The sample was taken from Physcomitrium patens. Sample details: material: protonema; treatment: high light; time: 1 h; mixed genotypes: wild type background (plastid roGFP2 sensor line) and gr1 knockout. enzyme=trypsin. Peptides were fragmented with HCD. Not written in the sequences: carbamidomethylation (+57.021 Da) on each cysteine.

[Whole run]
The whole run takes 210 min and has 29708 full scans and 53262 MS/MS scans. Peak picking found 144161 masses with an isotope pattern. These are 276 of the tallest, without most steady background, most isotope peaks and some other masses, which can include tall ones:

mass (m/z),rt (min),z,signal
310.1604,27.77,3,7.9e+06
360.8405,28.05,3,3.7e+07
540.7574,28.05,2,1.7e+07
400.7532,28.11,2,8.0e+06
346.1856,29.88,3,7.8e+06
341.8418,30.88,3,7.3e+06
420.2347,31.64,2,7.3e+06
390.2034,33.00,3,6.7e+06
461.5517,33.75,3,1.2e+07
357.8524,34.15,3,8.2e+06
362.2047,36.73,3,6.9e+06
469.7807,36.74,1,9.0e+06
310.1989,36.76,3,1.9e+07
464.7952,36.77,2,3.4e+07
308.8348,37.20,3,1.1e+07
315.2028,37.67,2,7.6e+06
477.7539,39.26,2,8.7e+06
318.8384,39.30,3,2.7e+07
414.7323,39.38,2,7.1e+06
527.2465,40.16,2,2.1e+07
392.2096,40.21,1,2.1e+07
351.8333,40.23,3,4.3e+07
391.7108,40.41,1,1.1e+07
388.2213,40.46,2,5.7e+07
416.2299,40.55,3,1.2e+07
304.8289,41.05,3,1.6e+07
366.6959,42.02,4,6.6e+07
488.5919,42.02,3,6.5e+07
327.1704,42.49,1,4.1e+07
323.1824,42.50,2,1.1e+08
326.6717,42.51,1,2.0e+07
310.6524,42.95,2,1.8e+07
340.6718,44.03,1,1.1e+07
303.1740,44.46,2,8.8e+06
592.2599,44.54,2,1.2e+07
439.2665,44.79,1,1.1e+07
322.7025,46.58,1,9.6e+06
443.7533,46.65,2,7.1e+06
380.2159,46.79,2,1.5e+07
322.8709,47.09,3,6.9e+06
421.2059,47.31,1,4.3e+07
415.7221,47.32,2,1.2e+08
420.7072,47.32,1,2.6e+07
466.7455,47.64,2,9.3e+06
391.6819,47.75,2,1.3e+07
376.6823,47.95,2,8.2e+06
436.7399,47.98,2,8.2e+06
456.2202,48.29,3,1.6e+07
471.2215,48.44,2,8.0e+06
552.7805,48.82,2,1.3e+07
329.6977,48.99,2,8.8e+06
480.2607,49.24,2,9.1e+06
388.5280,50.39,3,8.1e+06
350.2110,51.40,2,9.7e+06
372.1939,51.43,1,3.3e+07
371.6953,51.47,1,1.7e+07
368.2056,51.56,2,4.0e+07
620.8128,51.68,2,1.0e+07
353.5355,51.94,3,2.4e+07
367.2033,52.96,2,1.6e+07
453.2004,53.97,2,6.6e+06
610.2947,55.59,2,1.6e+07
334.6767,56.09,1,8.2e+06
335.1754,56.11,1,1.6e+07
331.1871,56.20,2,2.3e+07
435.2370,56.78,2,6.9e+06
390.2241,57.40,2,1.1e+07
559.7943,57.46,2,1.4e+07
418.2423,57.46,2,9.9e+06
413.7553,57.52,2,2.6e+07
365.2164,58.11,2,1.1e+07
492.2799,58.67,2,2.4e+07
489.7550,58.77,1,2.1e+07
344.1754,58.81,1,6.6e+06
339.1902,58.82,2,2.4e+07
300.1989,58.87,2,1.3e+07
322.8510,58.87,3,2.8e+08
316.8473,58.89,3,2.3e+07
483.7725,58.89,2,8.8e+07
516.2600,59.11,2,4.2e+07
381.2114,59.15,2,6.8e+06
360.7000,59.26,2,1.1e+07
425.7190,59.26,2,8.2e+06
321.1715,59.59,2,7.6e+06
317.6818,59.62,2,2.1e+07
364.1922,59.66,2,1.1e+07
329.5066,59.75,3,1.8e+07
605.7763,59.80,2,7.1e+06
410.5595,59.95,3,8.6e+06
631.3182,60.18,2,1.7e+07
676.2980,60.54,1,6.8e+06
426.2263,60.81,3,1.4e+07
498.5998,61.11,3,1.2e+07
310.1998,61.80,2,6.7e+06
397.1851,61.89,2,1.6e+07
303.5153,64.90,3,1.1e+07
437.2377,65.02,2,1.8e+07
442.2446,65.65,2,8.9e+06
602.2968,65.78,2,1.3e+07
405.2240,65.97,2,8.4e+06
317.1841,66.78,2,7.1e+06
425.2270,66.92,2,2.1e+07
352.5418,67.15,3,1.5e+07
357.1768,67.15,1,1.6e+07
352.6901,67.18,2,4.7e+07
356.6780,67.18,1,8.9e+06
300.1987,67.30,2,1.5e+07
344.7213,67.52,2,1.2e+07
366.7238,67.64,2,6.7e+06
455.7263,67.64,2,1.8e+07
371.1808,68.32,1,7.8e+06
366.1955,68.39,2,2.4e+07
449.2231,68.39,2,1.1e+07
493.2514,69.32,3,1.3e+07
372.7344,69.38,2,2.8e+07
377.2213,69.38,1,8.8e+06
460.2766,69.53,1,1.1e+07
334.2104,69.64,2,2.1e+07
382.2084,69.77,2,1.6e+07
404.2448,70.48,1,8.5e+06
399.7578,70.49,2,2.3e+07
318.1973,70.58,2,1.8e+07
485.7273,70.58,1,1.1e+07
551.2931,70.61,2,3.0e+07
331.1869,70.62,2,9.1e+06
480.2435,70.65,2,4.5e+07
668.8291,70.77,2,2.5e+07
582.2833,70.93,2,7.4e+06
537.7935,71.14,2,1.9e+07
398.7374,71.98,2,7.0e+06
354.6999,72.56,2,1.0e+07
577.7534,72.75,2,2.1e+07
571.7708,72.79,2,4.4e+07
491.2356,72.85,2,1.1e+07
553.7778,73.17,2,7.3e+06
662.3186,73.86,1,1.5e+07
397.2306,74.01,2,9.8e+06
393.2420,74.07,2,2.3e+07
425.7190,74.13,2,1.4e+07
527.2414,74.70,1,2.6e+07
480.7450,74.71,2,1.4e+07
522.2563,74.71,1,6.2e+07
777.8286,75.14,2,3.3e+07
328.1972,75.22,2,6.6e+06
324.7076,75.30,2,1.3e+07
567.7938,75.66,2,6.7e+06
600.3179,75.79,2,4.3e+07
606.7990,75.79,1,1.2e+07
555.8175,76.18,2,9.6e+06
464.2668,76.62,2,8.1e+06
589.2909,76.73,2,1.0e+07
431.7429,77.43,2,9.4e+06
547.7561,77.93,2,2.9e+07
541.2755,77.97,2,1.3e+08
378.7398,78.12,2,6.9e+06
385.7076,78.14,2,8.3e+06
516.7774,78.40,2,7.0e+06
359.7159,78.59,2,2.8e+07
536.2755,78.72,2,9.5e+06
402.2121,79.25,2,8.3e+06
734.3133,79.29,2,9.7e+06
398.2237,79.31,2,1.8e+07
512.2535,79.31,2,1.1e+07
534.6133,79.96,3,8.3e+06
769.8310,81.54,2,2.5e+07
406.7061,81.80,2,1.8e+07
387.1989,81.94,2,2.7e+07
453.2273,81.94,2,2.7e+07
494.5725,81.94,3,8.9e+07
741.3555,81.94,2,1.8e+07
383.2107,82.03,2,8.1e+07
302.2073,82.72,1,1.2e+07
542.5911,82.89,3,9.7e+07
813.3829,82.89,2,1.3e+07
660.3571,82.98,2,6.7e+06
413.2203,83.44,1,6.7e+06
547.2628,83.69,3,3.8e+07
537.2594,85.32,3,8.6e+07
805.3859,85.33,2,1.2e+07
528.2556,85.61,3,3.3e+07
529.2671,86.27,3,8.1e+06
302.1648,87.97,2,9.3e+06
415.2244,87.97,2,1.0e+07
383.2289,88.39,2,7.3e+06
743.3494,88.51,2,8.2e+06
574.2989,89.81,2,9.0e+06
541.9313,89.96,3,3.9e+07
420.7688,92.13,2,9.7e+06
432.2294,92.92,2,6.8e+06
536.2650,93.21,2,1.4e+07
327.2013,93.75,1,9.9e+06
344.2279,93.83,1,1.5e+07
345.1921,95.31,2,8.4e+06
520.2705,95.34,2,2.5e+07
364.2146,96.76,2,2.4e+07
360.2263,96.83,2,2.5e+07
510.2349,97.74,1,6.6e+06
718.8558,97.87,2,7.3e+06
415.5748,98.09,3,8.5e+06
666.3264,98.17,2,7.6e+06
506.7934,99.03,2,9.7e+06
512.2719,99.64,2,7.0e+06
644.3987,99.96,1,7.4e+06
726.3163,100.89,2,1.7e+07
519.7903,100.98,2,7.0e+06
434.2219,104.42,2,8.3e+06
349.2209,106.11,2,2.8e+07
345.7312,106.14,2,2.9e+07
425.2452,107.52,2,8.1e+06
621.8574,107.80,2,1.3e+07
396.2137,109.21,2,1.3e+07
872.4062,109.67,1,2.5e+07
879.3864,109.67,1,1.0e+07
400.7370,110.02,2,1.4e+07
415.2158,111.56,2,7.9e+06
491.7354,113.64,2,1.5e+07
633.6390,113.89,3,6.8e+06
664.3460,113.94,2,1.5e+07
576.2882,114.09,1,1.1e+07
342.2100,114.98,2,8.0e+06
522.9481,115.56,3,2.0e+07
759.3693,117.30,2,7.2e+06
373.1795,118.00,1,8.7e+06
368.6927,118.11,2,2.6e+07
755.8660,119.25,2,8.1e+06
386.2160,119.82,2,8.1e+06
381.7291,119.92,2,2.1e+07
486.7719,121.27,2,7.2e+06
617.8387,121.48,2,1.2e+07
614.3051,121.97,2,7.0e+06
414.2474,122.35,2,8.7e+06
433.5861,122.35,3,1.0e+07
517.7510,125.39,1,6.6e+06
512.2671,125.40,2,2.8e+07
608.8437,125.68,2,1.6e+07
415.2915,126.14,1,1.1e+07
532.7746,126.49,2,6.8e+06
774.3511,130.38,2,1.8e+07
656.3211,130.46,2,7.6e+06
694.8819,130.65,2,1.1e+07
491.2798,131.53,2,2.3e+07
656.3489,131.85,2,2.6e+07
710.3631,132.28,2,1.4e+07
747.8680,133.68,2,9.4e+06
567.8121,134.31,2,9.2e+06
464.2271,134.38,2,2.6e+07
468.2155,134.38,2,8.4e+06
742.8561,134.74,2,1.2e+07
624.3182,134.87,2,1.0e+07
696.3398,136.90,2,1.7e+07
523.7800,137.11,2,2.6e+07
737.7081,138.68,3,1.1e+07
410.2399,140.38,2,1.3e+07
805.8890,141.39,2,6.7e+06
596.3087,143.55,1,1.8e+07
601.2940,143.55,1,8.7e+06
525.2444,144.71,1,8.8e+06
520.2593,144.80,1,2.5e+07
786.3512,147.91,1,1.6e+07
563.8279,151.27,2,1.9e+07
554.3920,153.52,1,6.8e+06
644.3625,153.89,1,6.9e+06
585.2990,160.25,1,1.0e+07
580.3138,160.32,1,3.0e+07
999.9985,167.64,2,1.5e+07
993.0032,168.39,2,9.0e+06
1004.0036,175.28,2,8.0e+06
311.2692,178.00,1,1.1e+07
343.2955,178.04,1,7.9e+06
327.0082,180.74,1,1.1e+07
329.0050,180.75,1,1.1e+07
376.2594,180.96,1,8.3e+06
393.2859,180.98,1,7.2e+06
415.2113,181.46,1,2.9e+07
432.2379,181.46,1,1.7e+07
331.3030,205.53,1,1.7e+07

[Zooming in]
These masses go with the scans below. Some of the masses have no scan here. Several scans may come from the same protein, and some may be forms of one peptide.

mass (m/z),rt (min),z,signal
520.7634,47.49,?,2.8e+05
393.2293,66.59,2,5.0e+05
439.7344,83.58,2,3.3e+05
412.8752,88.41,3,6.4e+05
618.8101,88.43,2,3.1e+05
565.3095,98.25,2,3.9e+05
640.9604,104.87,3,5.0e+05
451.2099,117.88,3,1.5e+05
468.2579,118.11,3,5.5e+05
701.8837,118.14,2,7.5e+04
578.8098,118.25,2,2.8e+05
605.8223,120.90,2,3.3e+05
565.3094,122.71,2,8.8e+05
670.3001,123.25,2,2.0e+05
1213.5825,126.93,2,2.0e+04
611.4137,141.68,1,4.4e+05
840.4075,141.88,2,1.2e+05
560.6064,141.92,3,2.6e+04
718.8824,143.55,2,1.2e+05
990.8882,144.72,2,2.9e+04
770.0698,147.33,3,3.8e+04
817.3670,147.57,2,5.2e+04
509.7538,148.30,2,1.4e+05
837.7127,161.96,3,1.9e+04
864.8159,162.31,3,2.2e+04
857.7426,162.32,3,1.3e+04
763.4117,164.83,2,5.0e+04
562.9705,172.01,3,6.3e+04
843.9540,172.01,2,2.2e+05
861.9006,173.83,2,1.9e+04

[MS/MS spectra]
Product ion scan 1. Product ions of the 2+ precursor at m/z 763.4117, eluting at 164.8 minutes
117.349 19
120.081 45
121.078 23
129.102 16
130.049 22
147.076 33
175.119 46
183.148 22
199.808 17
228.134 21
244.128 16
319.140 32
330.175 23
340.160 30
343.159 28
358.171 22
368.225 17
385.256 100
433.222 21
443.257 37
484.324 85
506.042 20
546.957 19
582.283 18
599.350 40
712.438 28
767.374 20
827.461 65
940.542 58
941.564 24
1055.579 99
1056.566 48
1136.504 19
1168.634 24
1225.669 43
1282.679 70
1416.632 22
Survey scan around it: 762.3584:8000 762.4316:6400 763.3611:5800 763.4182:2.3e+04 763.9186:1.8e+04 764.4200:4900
Possible sequences:
* SGVGGIDLDLDVPIR - 99%
Protein: Leucine-rich repeat-containing N-terminal plant-type domain-containing protein (LOC112295723, A9T6U7)
Interpreted peaks: y3+ at 385.256, y9+ at 1055.579, y4+ at 484.324, y12+ at 1282.679, y7+ at 827.461, y8+ at 940.542, y1+ at 175.119, y11+ at 1225.669, y5+ at 599.350, b5-H2O+ at 340.160, y6+ at 712.438, GGID internal at 343.159, y10+ at 1168.634, a5+ at 330.175, b5+ at 358.171, GGI internal at 228.134, y3-NH3+ at 368.225, b3+ at 244.128

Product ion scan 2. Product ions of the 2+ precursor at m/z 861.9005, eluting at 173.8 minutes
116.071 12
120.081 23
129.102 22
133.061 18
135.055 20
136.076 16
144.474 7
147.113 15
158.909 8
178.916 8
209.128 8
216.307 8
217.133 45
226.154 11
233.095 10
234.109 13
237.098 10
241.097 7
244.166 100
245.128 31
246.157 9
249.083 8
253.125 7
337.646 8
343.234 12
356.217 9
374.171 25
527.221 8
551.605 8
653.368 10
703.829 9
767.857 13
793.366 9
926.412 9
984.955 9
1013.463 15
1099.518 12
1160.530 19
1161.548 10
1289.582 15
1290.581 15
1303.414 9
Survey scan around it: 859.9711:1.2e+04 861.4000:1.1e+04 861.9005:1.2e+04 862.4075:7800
Possible sequences:
* STPFEFNMDFYVPK via the M+1 peak - 99%
Protein: Lipoxygenase-3 (A4ZFY8)
Interpreted peaks: y2+ at 244.166, PFE internal at 374.171, immonium F at 120.081, y1-H2O+ at 129.102, y9+ at 1160.530, immonium Y at 136.076, y10+ iso1 at 1290.581, y10+ at 1289.582, y1+ at 147.113, y8+ at 1013.463, y3+ at 343.234, y2-H2O+ at 226.154, y5+ at 653.368

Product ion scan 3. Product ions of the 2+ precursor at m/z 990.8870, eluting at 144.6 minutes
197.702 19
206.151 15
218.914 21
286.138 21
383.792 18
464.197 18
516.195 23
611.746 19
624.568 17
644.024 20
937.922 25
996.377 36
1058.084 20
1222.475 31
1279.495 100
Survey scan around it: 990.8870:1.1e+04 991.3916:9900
Possible sequences:
* DDLGDWGPESGNCCGWR - 90%
Protein: Leucine-rich repeat-containing N-terminal plant-type domain-containing protein (LOC112295723, A9T6U7)
Interpreted peaks: y11+ at 1279.495, y8+ at 996.377, y10+ at 1222.475, b5+ at 516.195, DLG internal at 286.138, y10++ at 611.746

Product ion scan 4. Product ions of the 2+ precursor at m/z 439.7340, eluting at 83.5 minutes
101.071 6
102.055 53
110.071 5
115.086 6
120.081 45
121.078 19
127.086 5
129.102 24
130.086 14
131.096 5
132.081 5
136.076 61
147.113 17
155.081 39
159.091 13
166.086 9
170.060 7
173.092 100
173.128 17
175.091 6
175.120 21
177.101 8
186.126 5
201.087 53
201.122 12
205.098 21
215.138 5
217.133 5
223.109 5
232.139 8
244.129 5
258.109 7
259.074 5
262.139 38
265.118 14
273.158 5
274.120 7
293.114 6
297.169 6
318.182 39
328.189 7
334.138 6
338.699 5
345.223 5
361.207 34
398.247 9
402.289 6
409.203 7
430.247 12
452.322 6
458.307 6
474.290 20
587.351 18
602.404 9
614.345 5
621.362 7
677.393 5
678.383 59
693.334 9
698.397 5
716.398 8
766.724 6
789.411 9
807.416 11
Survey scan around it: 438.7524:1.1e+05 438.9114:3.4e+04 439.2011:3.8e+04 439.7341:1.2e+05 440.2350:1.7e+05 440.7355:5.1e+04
Possible sequences:
* AEGFLVDK - 99%
Protein: 6-phosphogluconate dehydrogenase, decarboxylating (LOC112292009, A9SCV7)
Interpreted peaks: a2+ at 173.092, y6+ at 678.383, immonium E at 102.055, b2+ at 201.087, immonium F at 120.081, GFL internal at 318.182, y2+ at 262.139, y3+ at 361.207, y1-H2O+ at 129.102, GF internal at 205.098, y4+ at 474.290, y1+ at 147.113, y1-NH3+ at 130.086, y7+ at 807.416, y7-H2O+ at 789.411, GF-CO internal at 177.101, b3+ at 258.109, y5+ at 621.362, LVD internal at 328.189, EGF internal at 334.138, y2-H2O+ at 244.129

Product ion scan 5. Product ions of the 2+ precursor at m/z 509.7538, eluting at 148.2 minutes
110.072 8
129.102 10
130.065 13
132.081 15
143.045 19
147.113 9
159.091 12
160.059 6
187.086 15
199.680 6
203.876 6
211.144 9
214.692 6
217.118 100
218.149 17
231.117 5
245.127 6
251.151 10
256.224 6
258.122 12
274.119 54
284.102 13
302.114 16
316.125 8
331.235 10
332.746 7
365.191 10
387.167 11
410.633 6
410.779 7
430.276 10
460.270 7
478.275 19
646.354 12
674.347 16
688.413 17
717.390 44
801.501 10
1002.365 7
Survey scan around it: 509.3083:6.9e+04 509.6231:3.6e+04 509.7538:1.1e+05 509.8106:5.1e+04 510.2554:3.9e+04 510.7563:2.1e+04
Possible sequences:
* DWAWELAK - 99%
Protein: Lipoxygenase-3 (A4ZFY8)
Interpreted peaks: a2+ at 274.119, y6+ at 717.390, y2+ at 218.149, b2+ at 302.114, b2-H2O+ at 284.102, immonium W at 159.091, y5+ at 646.354, AWE internal at 387.167, y3+ at 331.235, y1-H2O+ at 129.102, y1+ at 147.113, y4+ at 460.270

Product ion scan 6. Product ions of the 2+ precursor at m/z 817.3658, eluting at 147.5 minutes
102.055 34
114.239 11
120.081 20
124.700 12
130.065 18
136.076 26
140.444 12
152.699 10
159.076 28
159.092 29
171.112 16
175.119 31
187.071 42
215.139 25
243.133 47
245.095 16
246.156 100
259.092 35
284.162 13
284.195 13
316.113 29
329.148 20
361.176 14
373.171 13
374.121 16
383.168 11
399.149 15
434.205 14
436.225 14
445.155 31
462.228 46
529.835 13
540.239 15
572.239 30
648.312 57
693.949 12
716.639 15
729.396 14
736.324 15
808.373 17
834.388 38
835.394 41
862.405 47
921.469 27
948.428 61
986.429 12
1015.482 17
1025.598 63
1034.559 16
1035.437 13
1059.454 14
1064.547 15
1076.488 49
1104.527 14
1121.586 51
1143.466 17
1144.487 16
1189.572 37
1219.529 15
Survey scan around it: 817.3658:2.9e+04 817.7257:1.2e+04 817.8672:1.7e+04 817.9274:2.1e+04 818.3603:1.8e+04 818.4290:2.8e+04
Possible sequences:
* ADEELQNWWTDAR - 99%
Protein: Lipoxygenase-3 (A4ZFY8)
Interpreted peaks: y2+ at 246.156, y7+ at 948.428, y5+ at 648.312, y8+ at 1076.488, EL internal at 243.133, y4+ at 462.228, b2+ at 187.071, y6+ iso1 at 835.394, y6+ at 834.388, y9+ at 1189.572, EE internal at 259.092, immonium E at 102.055, y1+ at 175.119, b4+ at 445.155, immonium W at 159.092, b3+ at 316.113, a2+ at 159.076, EL-CO internal at 215.139, DEE internal at 374.121, y8-NH3+ at 1059.454, b8+ at 986.429

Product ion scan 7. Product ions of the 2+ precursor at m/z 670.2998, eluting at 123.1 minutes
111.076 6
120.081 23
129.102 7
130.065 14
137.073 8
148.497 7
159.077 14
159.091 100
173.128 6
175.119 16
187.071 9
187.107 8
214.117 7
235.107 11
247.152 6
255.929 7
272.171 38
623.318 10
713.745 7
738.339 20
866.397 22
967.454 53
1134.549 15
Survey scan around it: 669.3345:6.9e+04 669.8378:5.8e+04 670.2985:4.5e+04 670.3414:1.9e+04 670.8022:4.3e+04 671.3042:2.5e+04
Possible sequences:
* DAWTQDTEFAR - 99%
Protein: Lipoxygenase-3 (A4ZFY8)
Interpreted peaks: immonium W at 159.091, y8+ at 967.454, immonium F at 120.081, y7+ at 866.397, y6+ at 738.339, y1+ at 175.119, a2+ at 159.077, y5+ at 623.318, b2+ at 187.071

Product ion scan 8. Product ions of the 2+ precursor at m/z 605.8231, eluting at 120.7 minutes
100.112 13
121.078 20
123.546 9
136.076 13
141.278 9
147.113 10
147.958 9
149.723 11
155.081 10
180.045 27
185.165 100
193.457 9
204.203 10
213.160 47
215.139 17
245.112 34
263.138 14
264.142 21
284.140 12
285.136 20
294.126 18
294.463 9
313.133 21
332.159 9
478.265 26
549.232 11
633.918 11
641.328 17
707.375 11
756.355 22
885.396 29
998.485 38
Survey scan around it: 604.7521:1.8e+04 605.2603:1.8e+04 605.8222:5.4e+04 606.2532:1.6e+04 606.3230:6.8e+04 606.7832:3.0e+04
Possible sequences:
* LVIEDYPYAK - 99%
Protein: Lipoxygenase-3 (A4ZFY8)
Interpreted peaks: a2+ at 185.165, b2+ at 213.160, y8+ at 998.485, y7+ at 885.396, y4+ at 478.265, y6+ at 756.355, y5+ at 641.328, immonium Y at 136.076, y1+ at 147.113, PYA internal at 332.159

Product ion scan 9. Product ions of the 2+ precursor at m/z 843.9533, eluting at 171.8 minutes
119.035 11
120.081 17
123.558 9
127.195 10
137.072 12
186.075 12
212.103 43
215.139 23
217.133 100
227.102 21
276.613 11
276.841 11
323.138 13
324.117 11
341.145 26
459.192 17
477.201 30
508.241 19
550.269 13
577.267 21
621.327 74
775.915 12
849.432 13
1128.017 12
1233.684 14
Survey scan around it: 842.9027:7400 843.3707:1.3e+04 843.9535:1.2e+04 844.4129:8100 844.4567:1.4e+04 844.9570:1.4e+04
Possible sequences:
* NPELASLLIDPEFTK - 90%
Protein: 6-phosphogluconate dehydrogenase, decarboxylating (LOC112292009, A9SCV7)
Interpreted peaks: y5+ at 621.327, b2+ at 212.103, b3+ at 341.145, PE internal at 227.102, b5-NH3+ at 508.241, immonium F at 120.081, y11+ at 1233.684, y7+ at 849.432, b3-H2O+ at 323.138, b3-NH3+ at 324.117

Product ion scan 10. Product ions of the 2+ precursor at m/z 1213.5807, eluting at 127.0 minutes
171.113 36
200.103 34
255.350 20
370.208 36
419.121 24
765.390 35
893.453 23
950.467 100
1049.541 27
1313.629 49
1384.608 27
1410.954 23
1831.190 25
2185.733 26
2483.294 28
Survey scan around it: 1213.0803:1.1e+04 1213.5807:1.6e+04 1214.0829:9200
Possible sequences:
* VAAQVDDGPCVTYVGQGGAGNYVK via the M+1 peak - 90%
Protein: 6-phosphogluconate dehydrogenase, decarboxylating (LOC112292009, A9SCV7)
Interpreted peaks: y10+ at 950.467, b4+ at 370.208, b2+ at 171.113, y8+ at 765.390, AQ internal at 200.103, y11+ at 1049.541, y9+ at 893.453

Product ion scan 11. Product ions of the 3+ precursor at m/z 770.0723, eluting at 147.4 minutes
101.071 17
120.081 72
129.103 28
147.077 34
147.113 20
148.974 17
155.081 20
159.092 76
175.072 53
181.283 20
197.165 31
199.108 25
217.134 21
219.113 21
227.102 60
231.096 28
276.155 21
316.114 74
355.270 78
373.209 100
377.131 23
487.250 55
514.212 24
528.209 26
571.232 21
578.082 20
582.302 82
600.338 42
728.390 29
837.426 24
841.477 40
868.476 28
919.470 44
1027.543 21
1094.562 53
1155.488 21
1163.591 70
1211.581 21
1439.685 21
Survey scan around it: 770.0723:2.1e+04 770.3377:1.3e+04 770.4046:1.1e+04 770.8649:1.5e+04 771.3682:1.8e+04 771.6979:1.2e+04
Possible sequences:
* KLIPEEGTPEWDALQLNPEK via the M+1 peak - 99%
Protein: Lipoxygenase-3 (A4ZFY8)
Interpreted peaks: y3+ at 373.209, b3+ at 355.270, immonium W at 159.092, EEG internal at 316.114, y4+ at 487.250, b10+ at 1094.562, y5+ at 600.338, y7+ at 841.477, y6+ at 728.390, y1-H2O+ at 129.103, b8+ at 868.476, PEWD internal at 528.209, PEEGT internal at 514.212, y9+ at 1027.543, y2+ at 276.155, y1+ at 147.113, immonium Q at 101.071

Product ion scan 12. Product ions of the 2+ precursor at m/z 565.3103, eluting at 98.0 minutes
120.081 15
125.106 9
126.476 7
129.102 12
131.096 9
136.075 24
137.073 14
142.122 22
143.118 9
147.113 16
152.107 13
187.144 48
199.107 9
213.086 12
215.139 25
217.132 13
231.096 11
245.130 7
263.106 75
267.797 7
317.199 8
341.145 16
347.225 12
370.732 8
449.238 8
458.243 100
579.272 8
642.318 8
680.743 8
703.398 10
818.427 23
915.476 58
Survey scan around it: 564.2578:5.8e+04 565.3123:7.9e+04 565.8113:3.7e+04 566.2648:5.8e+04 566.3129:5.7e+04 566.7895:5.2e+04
Possible sequences:
* LTPDQVESLK - 99%
Protein: Inhibitor I9 domain-containing protein (LOC112275146, A0A2K1IN07)
Interpreted peaks: y8++ at 458.243, y8+ at 915.476, a2+ at 187.144, b2+ at 215.139, y7+ at 818.427, PDQ internal at 341.145, y1+ at 147.113, PD internal at 213.086, y3+ at 347.225, y1-H2O+ at 129.102, y6+ at 703.398, TP internal at 199.107, y8-H2O++ at 449.238

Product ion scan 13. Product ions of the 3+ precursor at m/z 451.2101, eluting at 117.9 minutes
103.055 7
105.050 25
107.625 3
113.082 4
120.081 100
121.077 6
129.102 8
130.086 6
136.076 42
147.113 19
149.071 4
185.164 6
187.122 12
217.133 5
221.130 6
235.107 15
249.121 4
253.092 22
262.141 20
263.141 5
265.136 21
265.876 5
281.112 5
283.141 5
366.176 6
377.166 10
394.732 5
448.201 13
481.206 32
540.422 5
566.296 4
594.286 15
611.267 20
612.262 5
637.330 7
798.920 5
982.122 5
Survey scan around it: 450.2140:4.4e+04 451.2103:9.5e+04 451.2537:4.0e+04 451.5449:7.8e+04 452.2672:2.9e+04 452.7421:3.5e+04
Possible sequences:
* DHIDIFYADDK - 99%
Protein: Lipoxygenase-3 (A4ZFY8)
Interpreted peaks: immonium F at 120.081, immonium Y at 136.076, b4+ at 481.206, b2+ at 253.092, y2+ at 262.141, y5+ at 611.267, y1+ at 147.113, YA internal at 235.107, b5+ at 594.286, y4+ at 448.201, y3+ at 377.166, y1-H2O+ at 129.102, y1-NH3+ at 130.086, b3+ at 366.176, a5+ at 566.296

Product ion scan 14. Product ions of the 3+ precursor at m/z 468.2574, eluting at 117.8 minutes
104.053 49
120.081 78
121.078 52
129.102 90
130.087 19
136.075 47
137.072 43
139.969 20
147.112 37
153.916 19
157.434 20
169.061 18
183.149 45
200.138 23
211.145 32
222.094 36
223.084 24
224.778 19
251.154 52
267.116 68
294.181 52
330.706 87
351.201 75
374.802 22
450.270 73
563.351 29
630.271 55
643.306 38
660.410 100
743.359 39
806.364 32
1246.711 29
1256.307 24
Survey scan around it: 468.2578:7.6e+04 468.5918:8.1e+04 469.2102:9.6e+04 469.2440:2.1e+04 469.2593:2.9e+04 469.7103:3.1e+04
Possible sequences:
* AKEEGDLPLVGFK - 99%
Protein: 6-phosphogluconate dehydrogenase, decarboxylating (LOC112292009, A9SCV7)
Interpreted peaks: y6+ at 660.410, y1-H2O+ at 129.102, y6++ at 330.706, immonium F at 120.081, y3+ at 351.201, y4+ at 450.270, b6+ at 630.271, y2+ at 294.181, LP-CO internal at 183.149, b7+ at 743.359, y1+ at 147.112, LP internal at 211.145, y5+ at 563.351, b2+ at 200.138, y1-NH3+ at 130.087

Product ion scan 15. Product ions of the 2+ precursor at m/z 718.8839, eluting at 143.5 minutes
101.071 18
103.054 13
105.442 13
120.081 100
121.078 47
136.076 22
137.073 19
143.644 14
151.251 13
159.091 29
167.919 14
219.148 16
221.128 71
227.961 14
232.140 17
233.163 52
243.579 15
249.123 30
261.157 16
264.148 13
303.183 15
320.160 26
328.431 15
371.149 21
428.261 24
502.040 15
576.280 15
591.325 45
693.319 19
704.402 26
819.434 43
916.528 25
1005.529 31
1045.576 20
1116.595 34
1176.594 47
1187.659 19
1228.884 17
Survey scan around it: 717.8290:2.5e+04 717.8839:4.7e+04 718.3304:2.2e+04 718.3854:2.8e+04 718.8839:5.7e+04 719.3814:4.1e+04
Possible sequences:
* FLGNSVDIYPVGR - 99%
Protein: Oxysterol-binding protein (LOC112294598, A9T0Z3)
Interpreted peaks: immonium F at 120.081, a2+ at 233.163, y11+ at 1176.594, y5+ at 591.325, y7+ at 819.434, y9+ at 1005.529, y6+ at 704.402, y4+ at 428.261, immonium Y at 136.076, y2+ at 232.140, b2+ at 261.157

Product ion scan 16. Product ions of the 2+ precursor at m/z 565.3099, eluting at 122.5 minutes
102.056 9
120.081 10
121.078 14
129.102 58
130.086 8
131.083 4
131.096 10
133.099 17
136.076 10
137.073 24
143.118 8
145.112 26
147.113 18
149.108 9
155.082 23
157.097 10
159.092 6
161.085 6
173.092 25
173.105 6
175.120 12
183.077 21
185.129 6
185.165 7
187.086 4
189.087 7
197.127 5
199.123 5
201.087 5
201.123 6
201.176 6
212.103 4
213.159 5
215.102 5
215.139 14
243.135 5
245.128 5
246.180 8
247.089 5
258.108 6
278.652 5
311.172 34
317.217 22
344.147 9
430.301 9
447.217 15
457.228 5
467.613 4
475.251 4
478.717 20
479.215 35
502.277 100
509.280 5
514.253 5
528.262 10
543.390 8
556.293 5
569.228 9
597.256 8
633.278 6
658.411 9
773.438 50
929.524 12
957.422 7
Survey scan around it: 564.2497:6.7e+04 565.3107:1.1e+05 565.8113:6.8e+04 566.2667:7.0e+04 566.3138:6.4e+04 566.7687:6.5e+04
Possible sequences:
* EAGVDDIIAVK - 99%
Protein: 6-phosphogluconate dehydrogenase, decarboxylating (LOC112292009, A9SCV7)
Interpreted peaks: y1-H2O+ at 129.102, y7+ at 773.438, a2+ at 173.092, y3+ at 317.217, b2-H2O+ at 183.077, y1+ at 147.113, y9+ at 929.524, a1+ at 102.056, y6+ at 658.411, y4+ at 430.301, y2+ at 246.180, y1-NH3+ at 130.086, y5+ at 543.390, b3+ at 258.108, b2+ at 201.087, DDII internal at 457.228

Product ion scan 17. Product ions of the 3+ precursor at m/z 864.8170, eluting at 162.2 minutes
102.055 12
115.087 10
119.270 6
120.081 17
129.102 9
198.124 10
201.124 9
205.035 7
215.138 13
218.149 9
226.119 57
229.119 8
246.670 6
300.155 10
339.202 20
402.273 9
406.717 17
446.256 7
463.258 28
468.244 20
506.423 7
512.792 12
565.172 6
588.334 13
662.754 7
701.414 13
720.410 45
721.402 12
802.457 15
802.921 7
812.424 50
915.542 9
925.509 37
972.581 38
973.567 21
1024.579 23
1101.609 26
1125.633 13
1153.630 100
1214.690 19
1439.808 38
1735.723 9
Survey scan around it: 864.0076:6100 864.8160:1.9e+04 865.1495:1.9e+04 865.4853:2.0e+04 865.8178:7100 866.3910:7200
Possible sequences:
* RPSAVTAEIVEPQLEGLTIGEALAK - 99%
Protein: Lipoxygenase-3 (A4ZFY8)
Interpreted peaks: b11+ at 1153.630, PQ internal at 226.119, b8+ at 812.424, y14++ at 720.410, y14+ at 1439.808, y10+ at 972.581, b9+ at 925.509, b9++ at 463.258, y11+ at 1101.609, b10+ at 1024.579, EPQL internal at 468.244, PQL internal at 339.202, y12+ at 1214.690, b8++ at 406.717, y8+ at 802.457, LT internal at 215.138, y7+ at 701.414, y6+ at 588.334, immonium E at 102.055, b10++ at 512.792, PQ-CO internal at 198.124, LEG internal at 300.155, y1-H2O+ at 129.102, y9+ at 915.542, y2-NH3+ at 201.124, y2+ at 218.149, y4+ at 402.273, VE internal at 229.119

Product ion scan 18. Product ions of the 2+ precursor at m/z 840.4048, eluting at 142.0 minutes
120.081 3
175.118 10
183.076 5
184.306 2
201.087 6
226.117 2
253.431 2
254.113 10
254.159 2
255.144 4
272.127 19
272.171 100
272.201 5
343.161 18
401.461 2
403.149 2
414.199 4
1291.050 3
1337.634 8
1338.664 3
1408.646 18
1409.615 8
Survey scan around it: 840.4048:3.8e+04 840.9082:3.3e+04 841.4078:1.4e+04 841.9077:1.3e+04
Possible sequences:
* [+42.0106]-ASAAANDDFFLKDPR - 90%
Protein: Lipoxygenase-3 (A4ZFY8)
Interpreted peaks: y2+ at 272.171, b3+ at 272.127, b4+ at 343.161, b13+ at 1408.646, y1+ at 175.118, b3-H2O+ at 254.113, y11+ at 1337.634, b2+ at 201.087, b2-H2O+ at 183.076, y2-NH3+ at 255.144, b5+ at 414.199, immonium F at 120.081, y2-H2O+ at 254.159

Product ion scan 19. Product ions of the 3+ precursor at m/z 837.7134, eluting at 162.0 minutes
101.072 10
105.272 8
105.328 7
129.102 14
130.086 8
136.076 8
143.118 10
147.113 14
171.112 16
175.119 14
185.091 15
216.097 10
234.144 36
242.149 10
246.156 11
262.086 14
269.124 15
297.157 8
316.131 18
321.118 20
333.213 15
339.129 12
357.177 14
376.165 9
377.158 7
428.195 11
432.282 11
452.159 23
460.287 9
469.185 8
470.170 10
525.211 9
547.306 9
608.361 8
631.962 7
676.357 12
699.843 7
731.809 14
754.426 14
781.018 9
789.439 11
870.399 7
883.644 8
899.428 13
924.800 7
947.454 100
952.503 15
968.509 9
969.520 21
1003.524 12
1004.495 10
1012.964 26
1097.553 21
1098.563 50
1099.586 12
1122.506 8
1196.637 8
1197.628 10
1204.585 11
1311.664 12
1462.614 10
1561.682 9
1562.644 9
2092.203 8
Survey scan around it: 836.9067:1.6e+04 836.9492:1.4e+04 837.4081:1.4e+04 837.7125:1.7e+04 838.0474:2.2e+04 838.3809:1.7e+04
Possible sequences:
* NGPSMMPGGTEEAYHYIEDVVSK - 99%
Protein: 6-phosphogluconate dehydrogenase, decarboxylating (LOC112292009, A9SCV7)
Interpreted peaks: y17++ at 947.454, y2+ at 234.144, y18++ at 1012.964, PSM internal at 316.131, y3+ at 333.213, b3+ at 269.124, y8+ at 952.503, y1-H2O+ at 129.102, y1+ at 147.113, b4-NH3+ at 339.129, y6+ at 676.357, y4+ at 432.282, y7+ at 789.439, GGT internal at 216.097, b5-NH3+ at 470.170, y5+ at 547.306, immonium Y at 136.076, b5-H2O+ at 469.185, y1-NH3+ at 130.086, y15++ at 870.399

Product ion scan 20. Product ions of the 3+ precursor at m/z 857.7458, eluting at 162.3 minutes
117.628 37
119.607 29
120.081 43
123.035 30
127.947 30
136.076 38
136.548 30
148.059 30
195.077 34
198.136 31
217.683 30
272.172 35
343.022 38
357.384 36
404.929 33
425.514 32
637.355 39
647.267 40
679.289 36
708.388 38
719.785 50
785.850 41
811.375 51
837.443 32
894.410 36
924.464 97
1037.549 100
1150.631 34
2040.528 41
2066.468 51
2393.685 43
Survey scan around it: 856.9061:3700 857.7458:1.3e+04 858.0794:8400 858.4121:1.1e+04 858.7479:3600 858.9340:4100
Possible sequences:
* M[+15.9949]IHNGIEYGDM[+15.9949]QLISEAYDVLK - 90%
Protein: 6-phosphogluconate dehydrogenase, decarboxylating (LOC112292009, A9SCV7)
Interpreted peaks: y9+ at 1037.549, y8+ at 924.464, b7+ at 811.375, b11++ at 647.267, y5+ at 637.355, immonium Y at 136.076, y6+ at 708.388, y10+ at 1150.631, y7+ at 837.443

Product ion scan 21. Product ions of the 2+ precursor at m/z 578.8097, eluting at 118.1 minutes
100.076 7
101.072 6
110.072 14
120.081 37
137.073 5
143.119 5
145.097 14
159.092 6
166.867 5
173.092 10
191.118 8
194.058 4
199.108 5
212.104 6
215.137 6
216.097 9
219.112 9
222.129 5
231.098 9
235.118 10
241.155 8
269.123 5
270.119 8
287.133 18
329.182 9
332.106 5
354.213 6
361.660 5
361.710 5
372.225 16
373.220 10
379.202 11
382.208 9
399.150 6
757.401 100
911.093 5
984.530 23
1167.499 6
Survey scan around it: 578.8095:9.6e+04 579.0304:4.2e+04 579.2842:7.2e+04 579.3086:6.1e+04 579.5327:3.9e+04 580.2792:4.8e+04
Possible sequences:
* ATGGLPTWPTR - 90%
Protein: Leucine-rich repeat-containing N-terminal plant-type domain-containing protein (LOC112295723, A9T6U7)
Interpreted peaks: y6+ at 757.401, y9+ at 984.530, b4+ at 287.133, a2+ at 145.097, y6++ at 379.202, b2+ at 173.092, y3+ at 373.220, TGGL internal at 329.182, TGG internal at 216.097, b5-H2O+ at 382.208, immonium W at 159.092, b3-H2O+ at 212.104, b4-H2O+ at 269.123, PT internal at 199.108

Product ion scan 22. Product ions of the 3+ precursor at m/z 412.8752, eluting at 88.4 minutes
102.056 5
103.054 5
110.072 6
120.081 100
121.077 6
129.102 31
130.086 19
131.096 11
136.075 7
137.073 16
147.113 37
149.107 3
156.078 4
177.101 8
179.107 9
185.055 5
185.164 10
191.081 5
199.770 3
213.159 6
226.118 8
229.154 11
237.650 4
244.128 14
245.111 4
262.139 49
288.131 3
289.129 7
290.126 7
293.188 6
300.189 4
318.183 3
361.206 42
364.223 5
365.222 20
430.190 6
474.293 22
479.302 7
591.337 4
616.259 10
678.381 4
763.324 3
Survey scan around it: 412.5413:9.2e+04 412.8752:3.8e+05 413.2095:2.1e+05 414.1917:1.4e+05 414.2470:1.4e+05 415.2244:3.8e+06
Compared with scan 4, the neutral mass is about 358.15 Da heavier. Shared peaks include scan 4's y1+, y2+, y3+, y4+ and y6+. Moved by the same mass: that scan's b3+ to 616.259 (b6+ here).
Possible sequences:
* DDKAEGFLVDK - 99%
Protein: 6-phosphogluconate dehydrogenase, decarboxylating (LOC112292009, A9SCV7)
Interpreted peaks: immonium F at 120.081, y2+ at 262.139, y3+ at 361.206, y1+ at 147.113, y1-H2O+ at 129.102, y4+ at 474.293, y1-NH3+ at 130.086, y2-H2O+ at 244.128, b6+ at 616.259, LV-CO internal at 185.164, b4+ at 430.190, LV internal at 213.159, immonium E at 102.056, y4++ at 237.650, y2-NH3+ at 245.111, y6+ at 678.381, GFL internal at 318.183, b7+ at 763.324

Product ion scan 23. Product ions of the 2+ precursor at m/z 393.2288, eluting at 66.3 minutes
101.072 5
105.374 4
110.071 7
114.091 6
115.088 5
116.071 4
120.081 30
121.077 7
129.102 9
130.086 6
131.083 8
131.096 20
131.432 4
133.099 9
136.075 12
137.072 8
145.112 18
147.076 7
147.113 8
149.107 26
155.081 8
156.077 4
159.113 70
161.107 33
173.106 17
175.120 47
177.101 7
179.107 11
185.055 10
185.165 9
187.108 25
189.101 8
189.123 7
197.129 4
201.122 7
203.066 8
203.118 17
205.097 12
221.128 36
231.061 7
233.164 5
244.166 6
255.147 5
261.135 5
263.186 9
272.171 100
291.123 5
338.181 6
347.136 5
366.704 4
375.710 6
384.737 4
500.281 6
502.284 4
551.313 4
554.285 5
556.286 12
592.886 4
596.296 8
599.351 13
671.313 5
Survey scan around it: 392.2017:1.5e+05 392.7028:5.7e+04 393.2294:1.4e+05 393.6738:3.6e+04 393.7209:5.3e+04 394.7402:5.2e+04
Possible sequences:
* SVVLDPR - 90%
Protein: Leucine-rich repeat-containing N-terminal plant-type domain-containing protein (LOC112295723, A9T6U7)
Interpreted peaks: y2+ at 272.171, a2+ at 159.113, y1+ at 175.120, b2+ at 187.108, y5+ at 599.351, y4+ at 500.281, y2-NH3+ at 255.147

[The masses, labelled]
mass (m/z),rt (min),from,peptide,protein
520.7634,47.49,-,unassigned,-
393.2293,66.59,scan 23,SVVLDPR,Leucine-rich repeat-containing N-terminal plant-type domain-containing protein (A9T6U7)
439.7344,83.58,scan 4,AEGFLVDK,"6-phosphogluconate dehydrogenase, decarboxylating (A9SCV7)"
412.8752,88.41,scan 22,DDKAEGFLVDK,"6-phosphogluconate dehydrogenase, decarboxylating (A9SCV7)"
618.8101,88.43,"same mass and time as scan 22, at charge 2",DDKAEGFLVDK,"6-phosphogluconate dehydrogenase, decarboxylating (A9SCV7)"
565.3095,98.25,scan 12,LTPDQVESLK,Inhibitor I9 domain-containing protein (A0A2K1IN07)
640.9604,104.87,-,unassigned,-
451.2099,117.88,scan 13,DHIDIFYADDK,Lipoxygenase-3 (A4ZFY8)
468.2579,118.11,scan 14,AKEEGDLPLVGFK,"6-phosphogluconate dehydrogenase, decarboxylating (A9SCV7)"
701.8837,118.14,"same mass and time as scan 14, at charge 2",AKEEGDLPLVGFK,"6-phosphogluconate dehydrogenase, decarboxylating (A9SCV7)"
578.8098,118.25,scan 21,ATGGLPTWPTR,Leucine-rich repeat-containing N-terminal plant-type domain-containing protein (A9T6U7)
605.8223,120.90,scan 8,LVIEDYPYAK,Lipoxygenase-3 (A4ZFY8)
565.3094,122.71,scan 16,EAGVDDIIAVK,"6-phosphogluconate dehydrogenase, decarboxylating (A9SCV7)"
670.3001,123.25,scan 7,DAWTQDTEFAR,Lipoxygenase-3 (A4ZFY8)
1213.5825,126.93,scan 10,VAAQVDDGPCVTYVGQGGAGNYVK via the M+1 peak,"6-phosphogluconate dehydrogenase, decarboxylating (A9SCV7)"
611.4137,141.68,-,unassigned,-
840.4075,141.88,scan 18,[+42.0106]-ASAAANDDFFLKDPR,Lipoxygenase-3 (A4ZFY8)
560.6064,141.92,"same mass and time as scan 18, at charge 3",[+42.0106]-ASAAANDDFFLKDPR,Lipoxygenase-3 (A4ZFY8)
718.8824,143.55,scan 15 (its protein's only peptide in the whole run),FLGNSVDIYPVGR,Oxysterol-binding protein (A9T0Z3) (rests on one peptide)
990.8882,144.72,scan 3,DDLGDWGPESGNCCGWR,Leucine-rich repeat-containing N-terminal plant-type domain-containing protein (A9T6U7)
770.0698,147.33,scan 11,KLIPEEGTPEWDALQLNPEK via the M+1 peak,Lipoxygenase-3 (A4ZFY8)
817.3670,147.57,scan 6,ADEELQNWWTDAR,Lipoxygenase-3 (A4ZFY8)
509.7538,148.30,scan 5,DWAWELAK,Lipoxygenase-3 (A4ZFY8)
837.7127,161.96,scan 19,NGPSMMPGGTEEAYHYIEDVVSK,"6-phosphogluconate dehydrogenase, decarboxylating (A9SCV7)"
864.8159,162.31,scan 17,RPSAVTAEIVEPQLEGLTIGEALAK,Lipoxygenase-3 (A4ZFY8)
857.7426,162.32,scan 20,M[+15.9949]IHNGIEYGDM[+15.9949]QLISEAYDVLK,"6-phosphogluconate dehydrogenase, decarboxylating (A9SCV7)"
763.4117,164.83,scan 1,SGVGGIDLDLDVPIR,Leucine-rich repeat-containing N-terminal plant-type domain-containing protein (A9T6U7)
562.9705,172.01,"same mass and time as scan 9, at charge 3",NPELASLLIDPEFTK,"6-phosphogluconate dehydrogenase, decarboxylating (A9SCV7)"
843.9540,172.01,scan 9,NPELASLLIDPEFTK,"6-phosphogluconate dehydrogenase, decarboxylating (A9SCV7)"
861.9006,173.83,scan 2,STPFEFNMDFYVPK via the M+1 peak,Lipoxygenase-3 (A4ZFY8)

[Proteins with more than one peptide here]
- Scans 1, 3, 21 and 23: 4 peptides of Leucine-rich repeat-containing N-terminal plant-type domain-containing protein (LOC112295723, A9T6U7). These scans cover residues 44-67, 74-88 and 229-239 of its 309 residues.
- Scans 2, 5, 6, 7, 8, 11, 13, 17 and 18: 9 peptides of Lipoxygenase-3 (A4ZFY8). These scans cover residues 2-16, 162-175, 432-442, 463-487, 561-568, 688-697, 712-722, 726-738 and 796-815 of its 920 residues.
- Scans 4, 9, 10, 14, 16, 19, 20 and 22: 8 peptides of 6-phosphogluconate dehydrogenase, decarboxylating (LOC112292009, A9SCV7). These scans cover residues 54-66, 147-215, 253-263, 316-326 and 397-411 of its 500 residues.